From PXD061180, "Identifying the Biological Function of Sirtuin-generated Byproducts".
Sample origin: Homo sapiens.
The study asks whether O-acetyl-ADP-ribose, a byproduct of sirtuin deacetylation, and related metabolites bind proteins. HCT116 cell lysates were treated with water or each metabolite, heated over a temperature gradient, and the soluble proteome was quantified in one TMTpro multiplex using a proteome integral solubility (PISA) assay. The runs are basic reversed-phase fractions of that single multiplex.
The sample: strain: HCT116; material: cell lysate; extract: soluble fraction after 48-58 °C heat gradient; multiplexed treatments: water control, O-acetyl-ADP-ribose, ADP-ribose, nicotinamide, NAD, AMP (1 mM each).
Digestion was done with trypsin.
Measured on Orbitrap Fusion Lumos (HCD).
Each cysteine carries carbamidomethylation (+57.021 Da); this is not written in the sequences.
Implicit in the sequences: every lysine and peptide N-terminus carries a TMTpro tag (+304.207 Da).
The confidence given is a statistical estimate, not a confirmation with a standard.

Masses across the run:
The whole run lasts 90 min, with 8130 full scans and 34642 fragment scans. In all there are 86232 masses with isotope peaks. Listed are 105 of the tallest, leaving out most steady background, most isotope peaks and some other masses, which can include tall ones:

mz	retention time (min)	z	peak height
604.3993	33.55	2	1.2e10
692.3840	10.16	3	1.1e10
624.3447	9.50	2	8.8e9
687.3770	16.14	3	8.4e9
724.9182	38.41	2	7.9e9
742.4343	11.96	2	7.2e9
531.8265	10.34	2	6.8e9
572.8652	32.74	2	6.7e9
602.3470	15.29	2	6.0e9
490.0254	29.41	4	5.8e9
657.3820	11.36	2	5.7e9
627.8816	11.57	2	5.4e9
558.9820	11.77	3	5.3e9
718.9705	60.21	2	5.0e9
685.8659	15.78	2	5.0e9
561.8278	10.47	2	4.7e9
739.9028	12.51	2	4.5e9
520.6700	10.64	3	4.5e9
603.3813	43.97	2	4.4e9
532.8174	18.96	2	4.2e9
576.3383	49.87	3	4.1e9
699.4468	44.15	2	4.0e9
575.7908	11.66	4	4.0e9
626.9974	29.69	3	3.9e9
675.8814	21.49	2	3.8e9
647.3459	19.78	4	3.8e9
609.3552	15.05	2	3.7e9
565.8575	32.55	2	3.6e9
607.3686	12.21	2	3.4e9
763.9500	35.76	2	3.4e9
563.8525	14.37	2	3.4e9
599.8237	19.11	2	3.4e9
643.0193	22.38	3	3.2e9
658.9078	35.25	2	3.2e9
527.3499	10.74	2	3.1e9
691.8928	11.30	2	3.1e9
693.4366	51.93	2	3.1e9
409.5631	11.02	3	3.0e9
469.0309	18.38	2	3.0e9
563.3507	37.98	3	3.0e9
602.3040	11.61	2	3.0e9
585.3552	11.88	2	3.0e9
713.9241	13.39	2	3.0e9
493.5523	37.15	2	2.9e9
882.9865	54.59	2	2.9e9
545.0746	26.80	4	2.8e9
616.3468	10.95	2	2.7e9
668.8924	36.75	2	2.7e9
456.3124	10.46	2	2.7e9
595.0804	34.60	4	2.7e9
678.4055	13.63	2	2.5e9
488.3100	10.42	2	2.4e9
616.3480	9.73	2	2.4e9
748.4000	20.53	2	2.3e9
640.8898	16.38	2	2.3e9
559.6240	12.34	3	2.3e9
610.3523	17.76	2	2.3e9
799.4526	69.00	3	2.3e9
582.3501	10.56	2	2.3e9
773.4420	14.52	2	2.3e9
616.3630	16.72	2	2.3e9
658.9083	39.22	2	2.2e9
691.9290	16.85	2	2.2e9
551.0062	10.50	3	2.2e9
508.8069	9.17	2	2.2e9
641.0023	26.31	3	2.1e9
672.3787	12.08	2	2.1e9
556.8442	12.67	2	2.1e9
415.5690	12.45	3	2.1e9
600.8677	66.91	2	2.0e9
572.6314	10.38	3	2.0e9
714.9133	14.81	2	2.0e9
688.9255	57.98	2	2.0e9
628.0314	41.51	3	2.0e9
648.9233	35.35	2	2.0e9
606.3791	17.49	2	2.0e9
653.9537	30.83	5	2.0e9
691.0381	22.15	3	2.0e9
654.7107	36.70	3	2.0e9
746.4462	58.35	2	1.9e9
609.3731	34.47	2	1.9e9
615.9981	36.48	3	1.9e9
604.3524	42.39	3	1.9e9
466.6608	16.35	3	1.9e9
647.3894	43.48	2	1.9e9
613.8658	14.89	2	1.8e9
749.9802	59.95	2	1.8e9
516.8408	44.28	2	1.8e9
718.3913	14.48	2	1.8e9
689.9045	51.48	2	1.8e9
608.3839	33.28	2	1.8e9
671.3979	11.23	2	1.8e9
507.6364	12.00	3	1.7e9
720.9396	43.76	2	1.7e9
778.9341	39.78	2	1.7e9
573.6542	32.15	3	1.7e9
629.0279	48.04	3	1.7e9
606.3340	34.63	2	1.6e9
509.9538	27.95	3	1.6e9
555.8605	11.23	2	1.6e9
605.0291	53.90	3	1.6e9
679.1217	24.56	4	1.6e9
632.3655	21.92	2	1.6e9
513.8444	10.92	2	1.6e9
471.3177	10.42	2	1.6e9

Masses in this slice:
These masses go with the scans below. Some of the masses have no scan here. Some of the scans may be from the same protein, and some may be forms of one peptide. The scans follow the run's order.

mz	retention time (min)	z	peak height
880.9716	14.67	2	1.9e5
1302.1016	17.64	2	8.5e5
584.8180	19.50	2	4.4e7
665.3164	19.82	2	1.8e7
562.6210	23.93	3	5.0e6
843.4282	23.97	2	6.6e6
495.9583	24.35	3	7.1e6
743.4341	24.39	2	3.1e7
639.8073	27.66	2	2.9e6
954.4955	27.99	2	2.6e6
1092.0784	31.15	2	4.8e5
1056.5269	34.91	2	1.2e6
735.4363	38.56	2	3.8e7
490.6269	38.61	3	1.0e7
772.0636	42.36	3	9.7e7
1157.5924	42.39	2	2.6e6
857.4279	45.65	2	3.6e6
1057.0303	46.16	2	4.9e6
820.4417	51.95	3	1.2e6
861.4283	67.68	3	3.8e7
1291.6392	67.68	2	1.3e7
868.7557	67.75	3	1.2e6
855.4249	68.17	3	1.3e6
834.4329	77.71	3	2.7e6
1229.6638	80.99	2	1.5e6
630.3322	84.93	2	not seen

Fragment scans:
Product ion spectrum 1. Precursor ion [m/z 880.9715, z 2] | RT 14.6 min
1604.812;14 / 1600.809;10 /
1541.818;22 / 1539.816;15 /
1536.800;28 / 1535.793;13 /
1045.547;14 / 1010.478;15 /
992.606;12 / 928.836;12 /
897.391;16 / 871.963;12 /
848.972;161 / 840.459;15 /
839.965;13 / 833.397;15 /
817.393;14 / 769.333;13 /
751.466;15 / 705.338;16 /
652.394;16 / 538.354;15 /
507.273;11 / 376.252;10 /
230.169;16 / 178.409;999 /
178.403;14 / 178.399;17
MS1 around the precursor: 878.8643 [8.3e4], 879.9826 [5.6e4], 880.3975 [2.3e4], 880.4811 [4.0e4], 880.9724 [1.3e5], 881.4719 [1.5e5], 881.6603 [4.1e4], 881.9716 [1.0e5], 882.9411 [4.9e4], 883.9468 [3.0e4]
Possible peptides:
  SDM(+15.99)DQIVNSK: 90%
Peak annotations:
1604.812;14 ? / 1600.809;10 ? /
1541.818;22 ? / 1539.816;15 ? /
1536.800;28 ? / 1535.793;13 ? /
1045.547;14 b(7)-CH4SO / 1010.478;15 b(6) /
992.606;12 y(6) / 928.836;12 ? /
897.391;16 b(5) / 871.963;12 precursor-H2O++ /
848.972;161 precursor-CH4SO++ / 840.459;15 ? /
839.965;13 ? / 833.397;15 b(5)-CH4SO /
817.393;14 ? / 769.333;13 b(4) /
751.466;15 y(4) / 705.338;16 b(4)-CH4SO /
652.394;16 y(3) / 538.354;15 y(2) /
507.273;11 b(2) / 376.252;10 ? /
230.169;16 ? / 178.409;999 ? /
178.403;14 ? / 178.399;17 ?

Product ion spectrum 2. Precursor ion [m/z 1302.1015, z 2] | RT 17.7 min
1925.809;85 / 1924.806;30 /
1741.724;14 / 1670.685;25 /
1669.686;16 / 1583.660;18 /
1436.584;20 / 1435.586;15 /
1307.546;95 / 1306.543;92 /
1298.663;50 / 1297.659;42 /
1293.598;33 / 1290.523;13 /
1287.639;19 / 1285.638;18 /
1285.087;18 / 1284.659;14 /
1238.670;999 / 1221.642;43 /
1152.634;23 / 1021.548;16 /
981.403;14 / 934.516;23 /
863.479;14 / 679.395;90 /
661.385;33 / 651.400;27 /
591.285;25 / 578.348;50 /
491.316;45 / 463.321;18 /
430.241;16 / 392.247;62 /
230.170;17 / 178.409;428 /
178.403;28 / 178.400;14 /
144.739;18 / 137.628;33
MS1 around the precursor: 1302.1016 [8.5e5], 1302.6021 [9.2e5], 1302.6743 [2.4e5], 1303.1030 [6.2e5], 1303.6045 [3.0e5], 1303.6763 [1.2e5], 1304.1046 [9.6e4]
Possible peptides:
  SVSTPSASFEPNNTCENSQSR: 99%
Peak annotations:
1925.809;85 ? / 1924.806;30 y(17) /
1741.724;14 ? / 1670.685;25 y(14) 13C /
1669.686;16 y(14) / 1583.660;18 ? /
1436.584;20 y(12) 13C / 1435.586;15 y(12) /
1307.546;95 y(11) 13C / 1306.543;92 y(11) /
1298.663;50 b(10) 13C / 1297.659;42 b(10) /
1293.598;33 precursor-NH3++ / 1290.523;13 ? /
1287.639;19 ? / 1285.638;18 ? /
1285.087;18 ? / 1284.659;14 ? /
1238.670;999 ? / 1221.642;43 ? /
1152.634;23 ? / 1021.548;16 b(8) /
981.403;14 y(8) / 934.516;23 b(7) /
863.479;14 b(6) / 679.395;90 b(4) /
661.385;33 b(4)-H2O / 651.400;27 a(4) /
591.285;25 y(5) / 578.348;50 b(3) /
491.316;45 b(2) / 463.321;18 a(2) /
430.241;16 ? / 392.247;62 b(1) /
230.170;17 ? / 178.409;428 ? /
178.403;28 ? / 178.400;14 ? /
144.739;18 ? / 137.628;33 ?

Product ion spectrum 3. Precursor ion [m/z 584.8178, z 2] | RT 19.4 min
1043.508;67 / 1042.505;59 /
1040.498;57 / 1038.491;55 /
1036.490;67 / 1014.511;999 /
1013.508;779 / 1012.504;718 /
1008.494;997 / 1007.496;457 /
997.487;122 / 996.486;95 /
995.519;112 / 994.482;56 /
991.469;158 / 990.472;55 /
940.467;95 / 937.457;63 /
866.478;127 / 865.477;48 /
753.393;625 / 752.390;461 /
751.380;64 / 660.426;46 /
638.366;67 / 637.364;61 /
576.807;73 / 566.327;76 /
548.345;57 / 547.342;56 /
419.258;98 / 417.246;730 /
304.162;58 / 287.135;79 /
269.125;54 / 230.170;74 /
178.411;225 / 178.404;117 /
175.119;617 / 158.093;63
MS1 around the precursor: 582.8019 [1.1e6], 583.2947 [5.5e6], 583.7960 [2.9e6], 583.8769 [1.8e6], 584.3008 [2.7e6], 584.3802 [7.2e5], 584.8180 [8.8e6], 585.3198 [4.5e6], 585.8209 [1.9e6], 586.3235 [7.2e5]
Possible peptides:
  NFADIER: 99%
Peak annotations:
1043.508;67 ? / 1042.505;59 ? /
1040.498;57 ? / 1038.491;55 ? /
1036.490;67 ? / 1014.511;999 ? /
1013.508;779 ? / 1012.504;718 ? /
1008.494;997 ? / 1007.496;457 ? /
997.487;122 ? / 996.486;95 ? /
995.519;112 ? / 994.482;56 ? /
991.469;158 ? / 990.472;55 ? /
940.467;95 ? / 937.457;63 ? /
866.478;127 ? / 865.477;48 b(5) /
753.393;625 ? / 752.390;461 b(4) /
751.380;64 ? / 660.426;46 ? /
638.366;67 ? / 637.364;61 b(3) /
576.807;73 ? / 566.327;76 b(2) /
548.345;57 ? / 547.342;56 ? /
419.258;98 b(1) / 417.246;730 y(3) /
304.162;58 y(2) / 287.135;79 y(2)-NH3 /
269.125;54 ? / 230.170;74 ? /
178.411;225 ? / 178.404;117 ? /
175.119;617 y(1) / 158.093;63 y(1)-NH3

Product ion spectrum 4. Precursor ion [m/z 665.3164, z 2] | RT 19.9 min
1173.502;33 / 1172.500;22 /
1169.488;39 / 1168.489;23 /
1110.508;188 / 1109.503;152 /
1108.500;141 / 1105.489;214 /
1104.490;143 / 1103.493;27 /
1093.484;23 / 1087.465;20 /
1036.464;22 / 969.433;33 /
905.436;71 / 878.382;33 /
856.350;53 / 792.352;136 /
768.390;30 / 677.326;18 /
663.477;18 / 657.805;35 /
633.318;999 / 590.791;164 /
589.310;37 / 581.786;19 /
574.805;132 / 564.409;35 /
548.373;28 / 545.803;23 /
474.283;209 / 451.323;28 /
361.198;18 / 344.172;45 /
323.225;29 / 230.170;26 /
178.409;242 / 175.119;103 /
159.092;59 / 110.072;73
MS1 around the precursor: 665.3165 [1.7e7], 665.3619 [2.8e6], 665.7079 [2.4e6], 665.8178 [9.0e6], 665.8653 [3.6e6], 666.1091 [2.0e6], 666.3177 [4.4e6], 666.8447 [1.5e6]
Possible peptides:
  M(+15.99)CEDLWR: 99%
Peak annotations:
1173.502;33 ? / 1172.500;22 ? /
1169.488;39 ? / 1168.489;23 ? /
1110.508;188 ? / 1109.503;152 ? /
1108.500;141 ? / 1105.489;214 ? /
1104.490;143 ? / 1103.493;27 ? /
1093.484;23 ? / 1087.465;20 ? /
1036.464;22 ? / 969.433;33 b(5) /
905.436;71 b(5)-CH4SO / 878.382;33 y(6) /
856.350;53 b(4) / 792.352;136 b(4)-CH4SO /
768.390;30 ? / 677.326;18 b(3)-CH4SO /
663.477;18 ? / 657.805;35 ? /
633.318;999 precursor-CH4SO++ / 590.791;164 ? /
589.310;37 y(4) / 581.786;19 ? /
574.805;132 ? / 564.409;35 ? /
548.373;28 ? / 545.803;23 ? /
474.283;209 y(3) / 451.323;28 ? /
361.198;18 y(2) / 344.172;45 y(2)-NH3 /
323.225;29 ? / 230.170;26 ? /
178.409;242 ? / 175.119;103 y(1) /
159.092;59 immonium W / 110.072;73 ?

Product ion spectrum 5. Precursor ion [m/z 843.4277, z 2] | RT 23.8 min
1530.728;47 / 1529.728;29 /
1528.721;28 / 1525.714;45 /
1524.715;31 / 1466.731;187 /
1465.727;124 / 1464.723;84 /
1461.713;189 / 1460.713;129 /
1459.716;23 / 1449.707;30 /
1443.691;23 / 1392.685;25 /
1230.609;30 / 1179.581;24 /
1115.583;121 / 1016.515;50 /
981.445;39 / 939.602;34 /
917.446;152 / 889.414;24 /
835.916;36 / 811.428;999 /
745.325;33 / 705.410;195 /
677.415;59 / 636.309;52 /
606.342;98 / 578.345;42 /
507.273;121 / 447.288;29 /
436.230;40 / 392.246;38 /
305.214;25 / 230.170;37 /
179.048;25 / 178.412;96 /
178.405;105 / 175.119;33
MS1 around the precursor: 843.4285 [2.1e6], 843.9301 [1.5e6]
Possible peptides:
  SDVVPM(+15.99)TAENFR: 99%
Peak annotations:
1530.728;47 ? / 1529.728;29 ? /
1528.721;28 ? / 1525.714;45 ? /
1524.715;31 ? / 1466.731;187 ? /
1465.727;124 ? / 1464.723;84 ? /
1461.713;189 ? / 1460.713;129 ? /
1459.716;23 ? / 1449.707;30 ? /
1443.691;23 ? / 1392.685;25 ? /
1230.609;30 y(11)-CH4SO / 1179.581;24 y(10) /
1115.583;121 y(10)-CH4SO / 1016.515;50 y(9)-CH4SO /
981.445;39 y(8) / 939.602;34 ? /
917.446;152 y(8)-CH4SO / 889.414;24 ? /
835.916;36 ? / 811.428;999 precursor-CH4SO++ /
745.325;33 ? / 705.410;195 b(4) /
677.415;59 a(4) / 636.309;52 y(5) /
606.342;98 b(3) / 578.345;42 a(3) /
507.273;121 b(2) / 447.288;29 ? /
436.230;40 y(3) / 392.246;38 b(1) /
305.214;25 tag ion / 230.170;37 ? /
179.048;25 ? / 178.412;96 ? /
178.405;105 ? / 175.119;33 y(1)

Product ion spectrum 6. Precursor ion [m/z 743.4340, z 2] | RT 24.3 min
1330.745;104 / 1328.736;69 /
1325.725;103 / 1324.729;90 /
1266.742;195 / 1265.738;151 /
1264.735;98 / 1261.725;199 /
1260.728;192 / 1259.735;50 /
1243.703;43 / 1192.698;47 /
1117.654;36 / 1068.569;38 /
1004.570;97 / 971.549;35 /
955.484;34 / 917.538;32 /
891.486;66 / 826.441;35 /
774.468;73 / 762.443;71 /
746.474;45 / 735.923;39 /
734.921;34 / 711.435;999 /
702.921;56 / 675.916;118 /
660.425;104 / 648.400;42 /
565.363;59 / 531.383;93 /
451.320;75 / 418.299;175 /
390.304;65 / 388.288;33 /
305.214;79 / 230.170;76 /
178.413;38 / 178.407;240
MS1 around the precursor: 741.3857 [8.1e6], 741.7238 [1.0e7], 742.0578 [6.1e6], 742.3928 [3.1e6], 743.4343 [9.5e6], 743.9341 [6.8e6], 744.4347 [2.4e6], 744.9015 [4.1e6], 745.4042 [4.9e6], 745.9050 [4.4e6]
Possible peptides:
  LLENM(+15.99)NK: 99%
Peak annotations:
1330.745;104 ? / 1328.736;69 ? /
1325.725;103 ? / 1324.729;90 ? /
1266.742;195 ? / 1265.738;151 ? /
1264.735;98 ? / 1261.725;199 ? /
1260.728;192 ? / 1259.735;50 ? /
1243.703;43 ? / 1192.698;47 ? /
1117.654;36 ? / 1068.569;38 y(6) /
1004.570;97 y(6)-CH4SO / 971.549;35 b(6)-CH4SO /
955.484;34 y(5) / 917.538;32 ? /
891.486;66 y(5)-CH4SO / 826.441;35 y(4) /
774.468;73 b(4) / 762.443;71 y(4)-CH4SO /
746.474;45 a(4) / 735.923;39 ? /
734.921;34 precursor-NH3++ / 711.435;999 precursor-CH4SO++ /
702.921;56 ? / 675.916;118 ? /
660.425;104 b(3) / 648.400;42 y(3)-CH4SO /
565.363;59 y(2) / 531.383;93 b(2) /
451.320;75 y(1) / 418.299;175 b(1) /
390.304;65 a(1) / 388.288;33 ? /
305.214;79 tag ion / 230.170;76 ? /
178.413;38 ? / 178.407;240 ?

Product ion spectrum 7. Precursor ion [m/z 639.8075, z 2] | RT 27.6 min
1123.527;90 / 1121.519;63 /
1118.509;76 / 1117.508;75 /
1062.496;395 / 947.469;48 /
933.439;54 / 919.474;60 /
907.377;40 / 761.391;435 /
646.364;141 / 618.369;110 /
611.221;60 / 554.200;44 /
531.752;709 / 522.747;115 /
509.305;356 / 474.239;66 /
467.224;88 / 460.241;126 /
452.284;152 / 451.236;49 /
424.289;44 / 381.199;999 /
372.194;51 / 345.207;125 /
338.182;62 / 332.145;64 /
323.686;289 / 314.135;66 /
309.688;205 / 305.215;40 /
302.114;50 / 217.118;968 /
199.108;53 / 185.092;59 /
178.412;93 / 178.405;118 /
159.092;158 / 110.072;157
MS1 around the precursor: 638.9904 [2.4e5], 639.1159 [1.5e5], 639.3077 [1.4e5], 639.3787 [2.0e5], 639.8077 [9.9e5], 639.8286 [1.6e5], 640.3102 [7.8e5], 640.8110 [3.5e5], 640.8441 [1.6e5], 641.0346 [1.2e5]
Possible peptides:
  FGHDWDPT: 99%
Peak annotations:
1123.527;90 ? / 1121.519;63 ? /
1118.509;76 ? / 1117.508;75 ? /
1062.496;395 b(6) / 947.469;48 b(5) /
933.439;54 ? / 919.474;60 a(5) /
907.377;40 ? / 761.391;435 b(4) /
646.364;141 b(3) / 618.369;110 a(3) /
611.221;60 ? / 554.200;44 int(HDWD) /
531.752;709 b(6)++ / 522.747;115 b(6)-H2O++ /
509.305;356 b(2) / 474.239;66 b(5)++ /
467.224;88 ? / 460.241;126 ? /
452.284;152 b(1) / 451.236;49 ? /
424.289;44 a(1) / 381.199;999 b(4)++ /
372.194;51 b(4)-H2O++ / 345.207;125 ? /
338.182;62 ? / 332.145;64 y(3) /
323.686;289 ? / 314.135;66 y(3)-H2O /
309.688;205 ? / 305.215;40 tag ion /
302.114;50 int(DW) / 217.118;968 y(2) /
199.108;53 y(2)-H2O / 185.092;59 ? /
178.412;93 ? / 178.405;118 ? /
159.092;158 immonium W / 110.072;157 immonium H

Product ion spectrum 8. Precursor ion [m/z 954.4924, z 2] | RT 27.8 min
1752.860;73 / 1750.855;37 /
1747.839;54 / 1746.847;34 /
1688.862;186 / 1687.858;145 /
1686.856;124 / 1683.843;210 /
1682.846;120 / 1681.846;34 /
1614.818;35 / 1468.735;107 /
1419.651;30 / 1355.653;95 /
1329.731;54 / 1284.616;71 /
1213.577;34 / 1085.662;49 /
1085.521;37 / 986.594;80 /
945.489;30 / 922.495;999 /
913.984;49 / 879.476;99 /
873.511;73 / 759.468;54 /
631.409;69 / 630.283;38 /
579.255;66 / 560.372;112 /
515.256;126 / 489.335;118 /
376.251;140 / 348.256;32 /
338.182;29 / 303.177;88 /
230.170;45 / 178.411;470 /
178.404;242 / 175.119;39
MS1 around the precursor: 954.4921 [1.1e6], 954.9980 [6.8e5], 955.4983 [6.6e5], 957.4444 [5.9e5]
Possible peptides:
  ALAAQNIVEDM(+15.99)EQR: 99%
Peak annotations:
1752.860;73 ? / 1750.855;37 ? /
1747.839;54 ? / 1746.847;34 ? /
1688.862;186 ? / 1687.858;145 ? /
1686.856;124 ? / 1683.843;210 ? /
1682.846;120 ? / 1681.846;34 ? /
1614.818;35 ? / 1468.735;107 y(13)-CH4SO /
1419.651;30 y(12) / 1355.653;95 y(12)-CH4SO /
1329.731;54 b(10) / 1284.616;71 y(11)-CH4SO /
1213.577;34 y(10)-CH4SO / 1085.662;49 b(8) /
1085.521;37 y(9)-CH4SO / 986.594;80 b(7) /
945.489;30 precursor-H2O++ / 922.495;999 precursor-CH4SO++ /
913.984;49 ? / 879.476;99 ? /
873.511;73 b(6) / 759.468;54 b(5) /
631.409;69 b(4) / 630.283;38 y(10)-H2O++ /
579.255;66 y(4) / 560.372;112 b(3) /
515.256;126 y(4)-CH4SO / 489.335;118 b(2) /
376.251;140 b(1) / 348.256;32 a(1) /
338.182;29 ? / 303.177;88 y(2) /
230.170;45 ? / 178.411;470 ? /
178.404;242 ? / 175.119;39 y(1)

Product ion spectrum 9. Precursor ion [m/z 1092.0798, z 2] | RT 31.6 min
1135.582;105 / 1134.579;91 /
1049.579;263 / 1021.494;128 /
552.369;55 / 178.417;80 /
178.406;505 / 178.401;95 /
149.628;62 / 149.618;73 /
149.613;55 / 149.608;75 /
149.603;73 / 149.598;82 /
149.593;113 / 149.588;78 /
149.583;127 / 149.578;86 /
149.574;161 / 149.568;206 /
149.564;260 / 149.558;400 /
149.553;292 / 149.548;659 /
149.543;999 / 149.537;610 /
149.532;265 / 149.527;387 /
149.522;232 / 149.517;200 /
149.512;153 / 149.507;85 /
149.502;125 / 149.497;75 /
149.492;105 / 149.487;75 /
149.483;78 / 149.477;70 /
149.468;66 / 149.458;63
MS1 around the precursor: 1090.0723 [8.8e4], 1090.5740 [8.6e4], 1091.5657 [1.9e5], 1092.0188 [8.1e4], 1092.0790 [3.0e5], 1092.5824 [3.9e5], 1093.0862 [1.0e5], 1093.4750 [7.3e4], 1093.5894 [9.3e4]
Possible peptides:
  NAELCEIPPTSDTK: 60%
Peak annotations:
1135.582;105 b(7) 13C / 1134.579;91 b(7) /
1049.579;263 y(7) / 1021.494;128 b(6) /
552.369;55 y(2) / 178.417;80 ? /
178.406;505 ? / 178.401;95 ? /
149.628;62 ? / 149.618;73 ? /
149.613;55 ? / 149.608;75 ? /
149.603;73 ? / 149.598;82 ? /
149.593;113 ? / 149.588;78 ? /
149.583;127 ? / 149.578;86 ? /
149.574;161 ? / 149.568;206 ? /
149.564;260 ? / 149.558;400 ? /
149.553;292 ? / 149.548;659 ? /
149.543;999 ? / 149.537;610 ? /
149.532;265 ? / 149.527;387 ? /
149.522;232 ? / 149.517;200 ? /
149.512;153 ? / 149.507;85 ? /
149.502;125 ? / 149.497;75 ? /
149.492;105 ? / 149.487;75 ? /
149.483;78 ? / 149.477;70 ? /
149.468;66 ? / 149.458;63 ?

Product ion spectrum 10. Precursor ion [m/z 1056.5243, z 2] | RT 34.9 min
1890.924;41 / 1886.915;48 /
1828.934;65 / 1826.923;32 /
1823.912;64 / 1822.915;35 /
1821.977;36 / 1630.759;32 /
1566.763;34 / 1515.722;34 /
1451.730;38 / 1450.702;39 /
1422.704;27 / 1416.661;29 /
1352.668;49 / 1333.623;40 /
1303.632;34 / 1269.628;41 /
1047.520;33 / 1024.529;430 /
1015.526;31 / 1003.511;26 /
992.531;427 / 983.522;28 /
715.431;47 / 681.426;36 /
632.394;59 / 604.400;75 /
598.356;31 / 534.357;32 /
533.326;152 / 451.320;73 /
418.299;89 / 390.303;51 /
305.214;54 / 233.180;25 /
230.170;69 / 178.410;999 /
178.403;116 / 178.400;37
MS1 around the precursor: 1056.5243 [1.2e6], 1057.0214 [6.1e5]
Possible peptides:
  IDVM(+15.99)GGSEEEFM(+15.99)K: 99%
Peak annotations:
1890.924;41 ? / 1886.915;48 ? /
1828.934;65 ? / 1826.923;32 ? /
1823.912;64 ? / 1822.915;35 ? /
1821.977;36 ? / 1630.759;32 y(12)-CH4SO /
1566.763;34 ? / 1515.722;34 ? /
1451.730;38 ? / 1450.702;39 b(11)-CH4SO /
1422.704;27 ? / 1416.661;29 y(10)-CH4SO /
1352.668;49 ? / 1333.623;40 y(9) /
1303.632;34 b(10)-CH4SO / 1269.628;41 y(9)-CH4SO /
1047.520;33 precursor-H2O++ / 1024.529;430 precursor-CH4SO++ /
1015.526;31 ? / 1003.511;26 y(5) /
992.531;427 ? / 983.522;28 ? /
715.431;47 b(4)-CH4SO / 681.426;36 y(3)-CH4SO /
632.394;59 b(3) / 604.400;75 a(3) /
598.356;31 y(2) / 534.357;32 y(2)-CH4SO /
533.326;152 b(2) / 451.320;73 y(1) /
418.299;89 b(1) / 390.303;51 a(1) /
305.214;54 tag ion / 233.180;25 ? /
230.170;69 ? / 178.410;999 ? /
178.403;116 ? / 178.400;37 ?

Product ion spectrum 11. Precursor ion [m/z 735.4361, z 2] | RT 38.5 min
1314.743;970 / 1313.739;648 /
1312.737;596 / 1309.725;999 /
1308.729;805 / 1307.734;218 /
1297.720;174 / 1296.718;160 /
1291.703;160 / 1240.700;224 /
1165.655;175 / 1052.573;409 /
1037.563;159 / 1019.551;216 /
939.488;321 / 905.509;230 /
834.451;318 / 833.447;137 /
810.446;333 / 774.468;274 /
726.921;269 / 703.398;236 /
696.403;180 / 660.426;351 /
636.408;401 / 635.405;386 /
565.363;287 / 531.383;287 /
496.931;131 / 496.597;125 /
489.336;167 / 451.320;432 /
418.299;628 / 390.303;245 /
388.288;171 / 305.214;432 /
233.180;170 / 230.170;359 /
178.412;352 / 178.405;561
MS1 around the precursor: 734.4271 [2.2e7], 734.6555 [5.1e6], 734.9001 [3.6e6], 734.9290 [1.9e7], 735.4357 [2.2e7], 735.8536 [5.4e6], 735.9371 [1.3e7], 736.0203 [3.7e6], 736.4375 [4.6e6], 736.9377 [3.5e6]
Against scan 6, the neutral mass is about 16.00 Da lighter. The peaks in common include scan 6's b(1), b(2), b(3), b(4), y(1) and y(2). Moved by the same mass: scan 6's y(4) to 810.446, y(5) to 939.488, y(6) to 1052.573.
Possible peptides:
  LLENMNK: 99%
Peak annotations:
1314.743;970 ? / 1313.739;648 ? /
1312.737;596 ? / 1309.725;999 ? /
1308.729;805 ? / 1307.734;218 ? /
1297.720;174 ? / 1296.718;160 ? /
1291.703;160 ? / 1240.700;224 ? /
1165.655;175 ? / 1052.573;409 y(6) /
1037.563;159 ? / 1019.551;216 b(6) /
939.488;321 y(5) / 905.509;230 b(5) /
834.451;318 ? / 833.447;137 ? /
810.446;333 y(4) / 774.468;274 b(4) /
726.921;269 precursor-NH3++ / 703.398;236 ? /
696.403;180 y(3) / 660.426;351 b(3) /
636.408;401 ? / 635.405;386 ? /
565.363;287 y(2) / 531.383;287 b(2) /
496.931;131 ? / 496.597;125 ? /
489.336;167 ? / 451.320;432 y(1) /
418.299;628 b(1) / 390.303;245 a(1) /
388.288;171 ? / 305.214;432 tag ion /
233.180;170 ? / 230.170;359 ? /
178.412;352 ? / 178.405;561 ?

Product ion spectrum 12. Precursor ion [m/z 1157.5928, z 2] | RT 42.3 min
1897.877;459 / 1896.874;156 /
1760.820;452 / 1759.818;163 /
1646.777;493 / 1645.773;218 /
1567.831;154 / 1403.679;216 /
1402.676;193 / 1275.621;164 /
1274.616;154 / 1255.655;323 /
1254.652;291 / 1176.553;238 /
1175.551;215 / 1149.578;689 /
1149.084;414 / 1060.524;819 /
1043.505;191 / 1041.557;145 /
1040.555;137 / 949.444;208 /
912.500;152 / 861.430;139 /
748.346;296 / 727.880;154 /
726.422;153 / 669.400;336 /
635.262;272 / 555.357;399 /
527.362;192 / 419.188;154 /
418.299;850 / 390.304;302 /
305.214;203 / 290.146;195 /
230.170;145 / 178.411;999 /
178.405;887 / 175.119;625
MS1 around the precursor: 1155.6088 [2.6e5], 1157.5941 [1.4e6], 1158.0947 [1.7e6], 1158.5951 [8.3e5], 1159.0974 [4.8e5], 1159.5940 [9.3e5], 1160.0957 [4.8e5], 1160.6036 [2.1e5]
Possible peptides:
  LHNGWQVDQAILSEEDR: 99%
Peak annotations:
1897.877;459 ? / 1896.874;156 y(16) /
1760.820;452 ? / 1759.818;163 y(15) /
1646.777;493 ? / 1645.773;218 y(14) /
1567.831;154 ? / 1403.679;216 y(12) 13C /
1402.676;193 y(12) / 1275.621;164 y(11) 13C /
1274.616;154 y(11) / 1255.655;323 b(8) 13C /
1254.652;291 b(8) / 1176.553;238 y(10) 13C /
1175.551;215 y(10) / 1149.578;689 precursor-NH3++ 13C /
1149.084;414 precursor-NH3++ / 1060.524;819 y(9) /
1043.505;191 y(9)-NH3 / 1041.557;145 b(6) 13C /
1040.555;137 b(6) / 949.444;208 ? /
912.500;152 b(5) / 861.430;139 y(7) /
748.346;296 y(6) / 727.880;154 ? /
726.422;153 b(4) / 669.400;336 b(3) /
635.262;272 y(5) / 555.357;399 b(2) /
527.362;192 a(2) / 419.188;154 y(3) /
418.299;850 b(1) / 390.304;302 a(1) /
305.214;203 tag ion / 290.146;195 y(2) /
230.170;145 ? / 178.411;999 ? /
178.405;887 ? / 175.119;625 y(1)

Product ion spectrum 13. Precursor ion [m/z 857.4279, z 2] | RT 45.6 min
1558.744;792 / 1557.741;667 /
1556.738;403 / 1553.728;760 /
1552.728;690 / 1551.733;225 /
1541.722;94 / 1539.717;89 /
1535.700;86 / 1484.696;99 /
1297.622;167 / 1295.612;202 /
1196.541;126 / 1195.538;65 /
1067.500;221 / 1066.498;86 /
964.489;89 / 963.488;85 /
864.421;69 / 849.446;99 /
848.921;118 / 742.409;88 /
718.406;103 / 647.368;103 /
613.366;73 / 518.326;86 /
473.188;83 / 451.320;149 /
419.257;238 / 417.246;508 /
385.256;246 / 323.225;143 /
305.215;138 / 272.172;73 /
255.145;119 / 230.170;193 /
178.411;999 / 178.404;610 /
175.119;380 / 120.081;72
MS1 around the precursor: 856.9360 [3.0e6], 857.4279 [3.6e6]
Possible peptides:
  NVEAMN(+0.98)FADIER: 50%
Peak annotations:
1558.744;792 ? / 1557.741;667 ? /
1556.738;403 ? / 1553.728;760 ? /
1552.728;690 ? / 1551.733;225 ? /
1541.722;94 ? / 1539.717;89 ? /
1535.700;86 ? / 1484.696;99 ? /
1297.622;167 ? / 1295.612;202 ? /
1196.541;126 ? / 1195.538;65 ? /
1067.500;221 ? / 1066.498;86 ? /
964.489;89 ? / 963.488;85 ? /
864.421;69 ? / 849.446;99 b(5) /
848.921;118 ? / 742.409;88 ? /
718.406;103 b(4) / 647.368;103 b(3) /
613.366;73 ? / 518.326;86 b(2) /
473.188;83 ? / 451.320;149 ? /
419.257;238 b(1) / 417.246;508 y(3) /
385.256;246 ? / 323.225;143 ? /
305.215;138 tag ion / 272.172;73 ? /
255.145;119 ? / 230.170;193 ? /
178.411;999 ? / 178.404;610 ? /
175.119;380 y(1) / 120.081;72 immonium F

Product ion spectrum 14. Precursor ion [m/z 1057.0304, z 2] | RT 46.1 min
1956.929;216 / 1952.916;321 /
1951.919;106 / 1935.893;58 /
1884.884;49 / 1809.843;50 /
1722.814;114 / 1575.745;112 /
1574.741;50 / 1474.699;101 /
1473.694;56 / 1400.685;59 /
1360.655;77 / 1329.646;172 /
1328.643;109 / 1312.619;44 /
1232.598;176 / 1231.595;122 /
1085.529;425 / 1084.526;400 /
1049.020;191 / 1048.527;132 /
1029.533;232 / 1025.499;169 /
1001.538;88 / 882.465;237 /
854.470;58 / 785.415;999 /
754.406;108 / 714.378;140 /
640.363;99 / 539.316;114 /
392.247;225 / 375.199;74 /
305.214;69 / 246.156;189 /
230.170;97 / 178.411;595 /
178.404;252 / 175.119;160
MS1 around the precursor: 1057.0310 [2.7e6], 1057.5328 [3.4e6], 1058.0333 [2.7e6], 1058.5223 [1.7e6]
Possible peptides:
  SFTNQFPSDAPLEEAR: 99%
Peak annotations:
1956.929;216 ? / 1952.916;321 ? /
1951.919;106 ? / 1935.893;58 ? /
1884.884;49 ? / 1809.843;50 ? /
1722.814;114 ? / 1575.745;112 ? /
1574.741;50 y(14) / 1474.699;101 ? /
1473.694;56 y(13) / 1400.685;59 ? /
1360.655;77 ? / 1329.646;172 b(9) 13C /
1328.643;109 b(9) / 1312.619;44 ? /
1232.598;176 y(11) 13C / 1231.595;122 y(11) /
1085.529;425 y(10) 13C / 1084.526;400 y(10) /
1049.020;191 ? / 1048.527;132 ? /
1029.533;232 b(6) / 1025.499;169 ? /
1001.538;88 a(6) / 882.465;237 b(5) /
854.470;58 a(5) / 785.415;999 y(7) /
754.406;108 b(4) / 714.378;140 y(6) /
640.363;99 b(3) / 539.316;114 b(2) /
392.247;225 b(1) / 375.199;74 y(3) /
305.214;69 tag ion / 246.156;189 y(2) /
230.170;97 ? / 178.411;595 ? /
178.404;252 ? / 175.119;160 y(1)

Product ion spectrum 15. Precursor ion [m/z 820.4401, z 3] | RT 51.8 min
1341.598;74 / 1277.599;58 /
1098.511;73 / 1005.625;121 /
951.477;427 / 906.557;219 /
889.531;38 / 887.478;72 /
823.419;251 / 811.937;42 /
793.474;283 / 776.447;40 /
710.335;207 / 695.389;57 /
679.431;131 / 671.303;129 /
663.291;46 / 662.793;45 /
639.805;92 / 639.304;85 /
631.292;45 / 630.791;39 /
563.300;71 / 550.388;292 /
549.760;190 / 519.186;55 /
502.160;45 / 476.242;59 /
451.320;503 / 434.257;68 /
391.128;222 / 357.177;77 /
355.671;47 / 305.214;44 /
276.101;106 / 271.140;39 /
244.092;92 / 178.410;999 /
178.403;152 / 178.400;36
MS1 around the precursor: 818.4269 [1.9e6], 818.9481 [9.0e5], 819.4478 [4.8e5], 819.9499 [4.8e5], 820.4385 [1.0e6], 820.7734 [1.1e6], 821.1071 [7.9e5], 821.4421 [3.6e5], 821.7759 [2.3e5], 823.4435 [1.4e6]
Possible peptides:
  EEM(+15.99)LQM(+15.99)QDIVLNEVK: 99%
Peak annotations:
1341.598;74 b(8) / 1277.599;58 b(8)-CH4SO /
1098.511;73 b(6) / 1005.625;121 y(6) /
951.477;427 b(5) / 906.557;219 y(5) /
889.531;38 y(5)-NH3 / 887.478;72 b(5)-CH4SO /
823.419;251 b(4) / 811.937;42 ? /
793.474;283 y(4) / 776.447;40 y(4)-NH3 /
710.335;207 b(3) / 695.389;57 ? /
679.431;131 y(3) / 671.303;129 ? /
663.291;46 ? / 662.793;45 ? /
639.805;92 ? / 639.304;85 ? /
631.292;45 ? / 630.791;39 ? /
563.300;71 b(2) / 550.388;292 y(2) /
549.760;190 ? / 519.186;55 int(QM(+15.99)QD) /
502.160;45 ? / 476.242;59 ? /
451.320;503 y(1) / 434.257;68 b(1) /
391.128;222 int(M(+15.99)QD) / 357.177;77 int(QDI) /
355.671;47 ? / 305.214;44 tag ion /
276.101;106 int(QM(+15.99)) / 271.140;39 ? /
244.092;92 int(QD) / 178.410;999 ? /
178.403;152 ? / 178.400;36 ?

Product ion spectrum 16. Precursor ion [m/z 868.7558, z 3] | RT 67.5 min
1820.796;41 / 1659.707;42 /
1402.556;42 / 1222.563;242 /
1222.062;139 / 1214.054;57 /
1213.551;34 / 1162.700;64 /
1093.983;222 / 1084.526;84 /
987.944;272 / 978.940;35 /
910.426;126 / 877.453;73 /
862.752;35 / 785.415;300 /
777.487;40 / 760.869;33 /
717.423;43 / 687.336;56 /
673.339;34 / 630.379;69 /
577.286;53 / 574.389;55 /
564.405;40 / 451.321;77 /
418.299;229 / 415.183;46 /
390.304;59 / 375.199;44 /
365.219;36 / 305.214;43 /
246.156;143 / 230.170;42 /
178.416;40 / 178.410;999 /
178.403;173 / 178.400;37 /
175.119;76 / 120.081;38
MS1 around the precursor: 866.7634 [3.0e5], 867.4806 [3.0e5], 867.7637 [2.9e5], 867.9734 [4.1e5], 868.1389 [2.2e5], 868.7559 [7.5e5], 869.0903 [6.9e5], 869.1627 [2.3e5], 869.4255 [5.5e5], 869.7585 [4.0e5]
Possible peptides: not identified

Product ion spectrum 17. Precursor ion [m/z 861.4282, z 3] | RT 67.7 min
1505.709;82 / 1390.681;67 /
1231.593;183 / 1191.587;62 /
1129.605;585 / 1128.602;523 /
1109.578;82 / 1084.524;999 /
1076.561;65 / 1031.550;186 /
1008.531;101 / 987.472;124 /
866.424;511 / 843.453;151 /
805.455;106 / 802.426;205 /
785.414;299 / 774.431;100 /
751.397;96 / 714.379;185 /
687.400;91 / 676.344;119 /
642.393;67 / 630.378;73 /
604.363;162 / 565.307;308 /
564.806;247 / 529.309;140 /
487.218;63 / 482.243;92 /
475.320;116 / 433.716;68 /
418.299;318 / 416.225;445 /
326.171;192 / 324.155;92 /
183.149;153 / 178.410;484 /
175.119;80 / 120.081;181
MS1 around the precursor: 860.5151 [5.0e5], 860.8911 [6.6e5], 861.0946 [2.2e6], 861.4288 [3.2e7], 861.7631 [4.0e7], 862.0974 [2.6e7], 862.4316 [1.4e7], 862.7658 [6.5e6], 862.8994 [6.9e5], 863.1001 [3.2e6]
Against scan 14, this peptide measures about 469.22 Da heavier. Recurring here: that scan's y(1), y(6), y(7), y(10) and y(11). Moved by the same mass: that scan's b(2) to 1008.531 (b(7) here), b(3) to 1109.578 (b(8) here).
Possible peptides:
  LPDGSSFTNQFPSDAPLEEAR: 99%
Peak annotations:
1505.709;82 ? / 1390.681;67 ? /
1231.593;183 y(11) / 1191.587;62 ? /
1129.605;585 ? / 1128.602;523 ? /
1109.578;82 b(8) / 1084.524;999 y(10) /
1076.561;65 ? / 1031.550;186 ? /
1008.531;101 b(7) / 987.472;124 y(9) /
866.424;511 ? / 843.453;151 b(6)-H2O /
805.455;106 ? / 802.426;205 ? /
785.414;299 y(7) / 774.431;100 b(5) /
751.397;96 ? / 714.379;185 y(6) /
687.400;91 b(4) / 676.344;119 ? /
642.393;67 ? / 630.378;73 b(3) /
604.363;162 ? / 565.307;308 ? /
564.806;247 ? / 529.309;140 ? /
487.218;63 y(4)-NH3 / 482.243;92 ? /
475.320;116 ? / 433.716;68 ? /
418.299;318 b(1) / 416.225;445 ? /
326.171;192 ? / 324.155;92 ? /
183.149;153 ? / 178.410;484 ? /
175.119;80 y(1) / 120.081;181 immonium F

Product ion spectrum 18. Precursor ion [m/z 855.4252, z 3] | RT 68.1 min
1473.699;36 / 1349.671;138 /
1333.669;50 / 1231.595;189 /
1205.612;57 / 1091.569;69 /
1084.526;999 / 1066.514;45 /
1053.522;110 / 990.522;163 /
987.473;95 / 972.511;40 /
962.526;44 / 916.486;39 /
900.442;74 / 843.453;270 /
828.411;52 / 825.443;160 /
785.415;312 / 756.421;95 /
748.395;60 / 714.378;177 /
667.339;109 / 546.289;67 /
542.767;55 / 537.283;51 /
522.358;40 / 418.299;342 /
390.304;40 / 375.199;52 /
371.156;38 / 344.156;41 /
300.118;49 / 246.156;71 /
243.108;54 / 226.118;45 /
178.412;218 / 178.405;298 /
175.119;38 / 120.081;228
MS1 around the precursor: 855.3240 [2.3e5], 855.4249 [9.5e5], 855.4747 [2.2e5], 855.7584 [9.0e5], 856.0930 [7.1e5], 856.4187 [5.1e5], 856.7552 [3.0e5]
Possible peptides:
  LPD(-18.01)GSSFTNQFPSDAPLEEAR: 40%
  LPDGS(-18.01)SFTNQFPSDAPLEEAR: 30%
  LPDGSS(-18.01)FTNQFPSDAPLEEAR: 15%
Localization is not certain.
Peak annotations, taking the likeliest candidate:
1473.699;36 y(13) / 1349.671;138 ? /
1333.669;50 b(10) / 1231.595;189 y(11) /
1205.612;57 b(9) / 1091.569;69 b(8) /
1084.526;999 y(10) / 1066.514;45 y(10)-H2O /
1053.522;110 ? / 990.522;163 b(7) /
987.473;95 y(9) / 972.511;40 b(7)-H2O /
962.526;44 a(7) / 916.486;39 ? /
900.442;74 y(8) / 843.453;270 b(6) /
828.411;52 ? / 825.443;160 b(6)-H2O /
785.415;312 y(7) / 756.421;95 b(5) /
748.395;60 ? / 714.378;177 y(6) /
667.339;109 ? / 546.289;67 ? /
542.767;55 y(10)++ / 537.283;51 ? /
522.358;40 ? / 418.299;342 b(1) /
390.304;40 a(1) / 375.199;52 y(3) /
371.156;38 int(PSDA) / 344.156;41 int(TNQ) /
300.118;49 int(PSD) / 246.156;71 y(2) /
243.108;54 int(NQ) / 226.118;45 ? /
178.412;218 ? / 178.405;298 ? /
175.119;38 y(1) / 120.081;228 immonium F

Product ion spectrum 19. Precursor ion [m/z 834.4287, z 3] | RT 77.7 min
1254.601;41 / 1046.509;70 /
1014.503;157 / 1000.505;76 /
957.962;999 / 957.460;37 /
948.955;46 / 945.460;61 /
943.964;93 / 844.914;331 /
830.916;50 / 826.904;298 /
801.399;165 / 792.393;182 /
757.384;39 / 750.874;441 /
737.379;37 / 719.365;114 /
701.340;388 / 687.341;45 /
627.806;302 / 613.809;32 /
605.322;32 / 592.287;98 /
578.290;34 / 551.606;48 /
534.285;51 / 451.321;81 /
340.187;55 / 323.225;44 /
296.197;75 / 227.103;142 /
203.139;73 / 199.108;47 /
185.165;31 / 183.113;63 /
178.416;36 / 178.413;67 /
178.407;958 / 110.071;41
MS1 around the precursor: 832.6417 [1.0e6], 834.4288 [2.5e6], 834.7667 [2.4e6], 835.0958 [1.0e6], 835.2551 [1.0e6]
Possible peptides:
  NDANPETHAFVTSPEIVTALA: 90%
Peak annotations:
1254.601;41 b(9) / 1046.509;70 b(7) /
1014.503;157 b(16)++ / 1000.505;76 ? /
957.962;999 b(15)++ / 957.460;37 ? /
948.955;46 b(15)-H2O++ / 945.460;61 b(6) /
943.964;93 ? / 844.914;331 b(13)++ /
830.916;50 ? / 826.904;298 ? /
801.399;165 b(12)++ / 792.393;182 b(12)-H2O++ /
757.384;39 ? / 750.874;441 b(11)++ /
737.379;37 ? / 719.365;114 b(4) /
701.340;388 b(10)++ / 687.341;45 ? /
627.806;302 b(9)++ / 613.809;32 ? /
605.322;32 b(3) / 592.287;98 b(8)++ /
578.290;34 ? / 551.606;48 ? /
534.285;51 b(2) / 451.321;81 ? /
340.187;55 int(PEI) / 323.225;44 ? /
296.197;75 ? / 227.103;142 int(PE) /
203.139;73 y(2) / 199.108;47 int(PE-CO) /
185.165;31 ? / 183.113;63 ? /
178.416;36 ? / 178.413;67 ? /
178.407;958 ? / 110.071;41 immonium H

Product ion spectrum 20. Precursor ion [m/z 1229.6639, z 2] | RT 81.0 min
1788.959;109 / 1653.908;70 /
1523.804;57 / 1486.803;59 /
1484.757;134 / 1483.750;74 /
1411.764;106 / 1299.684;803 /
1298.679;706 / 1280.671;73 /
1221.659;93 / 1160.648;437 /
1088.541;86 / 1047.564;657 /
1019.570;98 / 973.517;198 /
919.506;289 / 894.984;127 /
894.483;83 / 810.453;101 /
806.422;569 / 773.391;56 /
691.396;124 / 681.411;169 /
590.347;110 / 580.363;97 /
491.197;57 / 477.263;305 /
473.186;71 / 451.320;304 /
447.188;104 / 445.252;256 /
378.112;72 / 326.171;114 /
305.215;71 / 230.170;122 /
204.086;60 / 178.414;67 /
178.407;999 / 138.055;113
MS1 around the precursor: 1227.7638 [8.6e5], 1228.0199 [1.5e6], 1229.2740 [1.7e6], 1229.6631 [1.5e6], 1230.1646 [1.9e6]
Possible peptides:
  GDITDIQIPLDYETEK: 99%
Peak annotations:
1788.959;109 ? / 1653.908;70 ? /
1523.804;57 ? / 1486.803;59 ? /
1484.757;134 ? / 1483.750;74 ? /
1411.764;106 y(9) / 1299.684;803 y(8) 13C /
1298.679;706 y(8) / 1280.671;73 y(8)-H2O /
1221.659;93 ? / 1160.648;437 b(8) /
1088.541;86 y(6) / 1047.564;657 b(7) /
1019.570;98 a(7) / 973.517;198 y(5) /
919.506;289 b(6) / 894.984;127 ? /
894.483;83 ? / 810.453;101 y(4) /
806.422;569 b(5) / 773.391;56 ? /
691.396;124 b(4) / 681.411;169 y(3) /
590.347;110 b(3) / 580.363;97 y(2) /
491.197;57 ? / 477.263;305 b(2) /
473.186;71 ? / 451.320;304 y(1) /
447.188;104 ? / 445.252;256 ? /
378.112;72 ? / 326.171;114 int(PLD) /
305.215;71 tag ion / 230.170;122 ? /
204.086;60 ? / 178.414;67 ? /
178.407;999 ? / 138.055;113 ?

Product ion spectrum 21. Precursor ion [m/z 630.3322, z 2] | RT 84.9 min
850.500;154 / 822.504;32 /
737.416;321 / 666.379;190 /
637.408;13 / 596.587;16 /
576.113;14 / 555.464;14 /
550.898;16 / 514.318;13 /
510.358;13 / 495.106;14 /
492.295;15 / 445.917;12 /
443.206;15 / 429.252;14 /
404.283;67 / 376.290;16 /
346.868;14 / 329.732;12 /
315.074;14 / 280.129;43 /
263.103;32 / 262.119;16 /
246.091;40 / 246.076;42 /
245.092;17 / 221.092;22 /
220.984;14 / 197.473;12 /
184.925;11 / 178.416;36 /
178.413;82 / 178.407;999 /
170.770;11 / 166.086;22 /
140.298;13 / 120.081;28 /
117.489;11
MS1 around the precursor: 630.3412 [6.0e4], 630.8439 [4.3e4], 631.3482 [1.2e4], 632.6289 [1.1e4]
Possible peptides: no peptide assigned

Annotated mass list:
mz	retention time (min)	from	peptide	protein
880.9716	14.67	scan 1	SDM(+15.99)DQIVNSK	NIBAN1
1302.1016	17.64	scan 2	SVSTPSASFEPNNTCENSQSR	UBXN4
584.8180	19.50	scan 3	NFADIER	DLST
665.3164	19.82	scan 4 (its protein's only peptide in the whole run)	M(+15.99)CEDLWR	GALE (rests on one peptide)
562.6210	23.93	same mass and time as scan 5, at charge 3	SDVVPM(+15.99)TAENFR	PPIE
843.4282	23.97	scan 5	SDVVPM(+15.99)TAENFR	PPIE
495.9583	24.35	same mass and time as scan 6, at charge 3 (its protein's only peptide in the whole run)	LLENM(+15.99)NK	BLOC1S2 (rests on one peptide)
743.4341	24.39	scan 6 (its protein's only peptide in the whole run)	LLENM(+15.99)NK	BLOC1S2 (rests on one peptide)
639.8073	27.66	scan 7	FGHDWDPT	TXNL4A
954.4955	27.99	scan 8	ALAAQNIVEDM(+15.99)EQR	UAP1
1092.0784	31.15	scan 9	NAELCEIPPTSDTK (uncertain)	UBXN4, if the peptide is right
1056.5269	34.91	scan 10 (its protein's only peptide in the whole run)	IDVM(+15.99)GGSEEEFM(+15.99)K	HAUS6 (rests on one peptide)
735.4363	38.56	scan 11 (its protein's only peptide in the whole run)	LLENMNK	BLOC1S2 (rests on one peptide)
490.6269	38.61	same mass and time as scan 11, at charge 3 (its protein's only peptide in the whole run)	LLENMNK	BLOC1S2 (rests on one peptide)
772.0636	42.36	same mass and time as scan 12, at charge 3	LHNGWQVDQAILSEEDR	TXNL4A
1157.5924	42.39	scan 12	LHNGWQVDQAILSEEDR	TXNL4A
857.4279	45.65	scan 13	NVEAMN(+0.98)FADIER (only a guess)	DLST, if the peptide is right
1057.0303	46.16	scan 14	SFTNQFPSDAPLEEAR	UBXN4
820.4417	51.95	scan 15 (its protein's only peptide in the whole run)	EEM(+15.99)LQM(+15.99)QDIVLNEVK	POLB (rests on one peptide)
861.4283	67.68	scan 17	LPDGSSFTNQFPSDAPLEEAR	UBXN4
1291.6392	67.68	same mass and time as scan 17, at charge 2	LPDGSSFTNQFPSDAPLEEAR	UBXN4
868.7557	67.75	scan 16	not assigned	-
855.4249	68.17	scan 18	LPD(-18.01)GSSFTNQFPSDAPLEEAR (site uncertain)	UBXN4
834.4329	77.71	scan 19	NDANPETHAFVTSPEIVTALA	ACO2
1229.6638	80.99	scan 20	GDITDIQIPLDYETEK	PPIE
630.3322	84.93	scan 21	not assigned	-

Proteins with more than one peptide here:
- Scans 2, 14, 17 and 18: 3 peptides of UBX domain-containing protein 4 (UBXN4, Q92575). These scans cover residues 130-150 and 326-346 of its 508 residues. Scan 9 may belong here too.
- Scans 5 and 20: 2 peptides of Peptidyl-prolyl cis-trans isomerase E (PPIE, Q9UNP9). These scans cover residues 30-45 and 162-173 of its 301 residues.
- Scans 7 and 12: 2 peptides of Thioredoxin-like protein 4A (TXNL4A, P83876). These scans cover residues 8-24 and 30-37 of its 142 residues.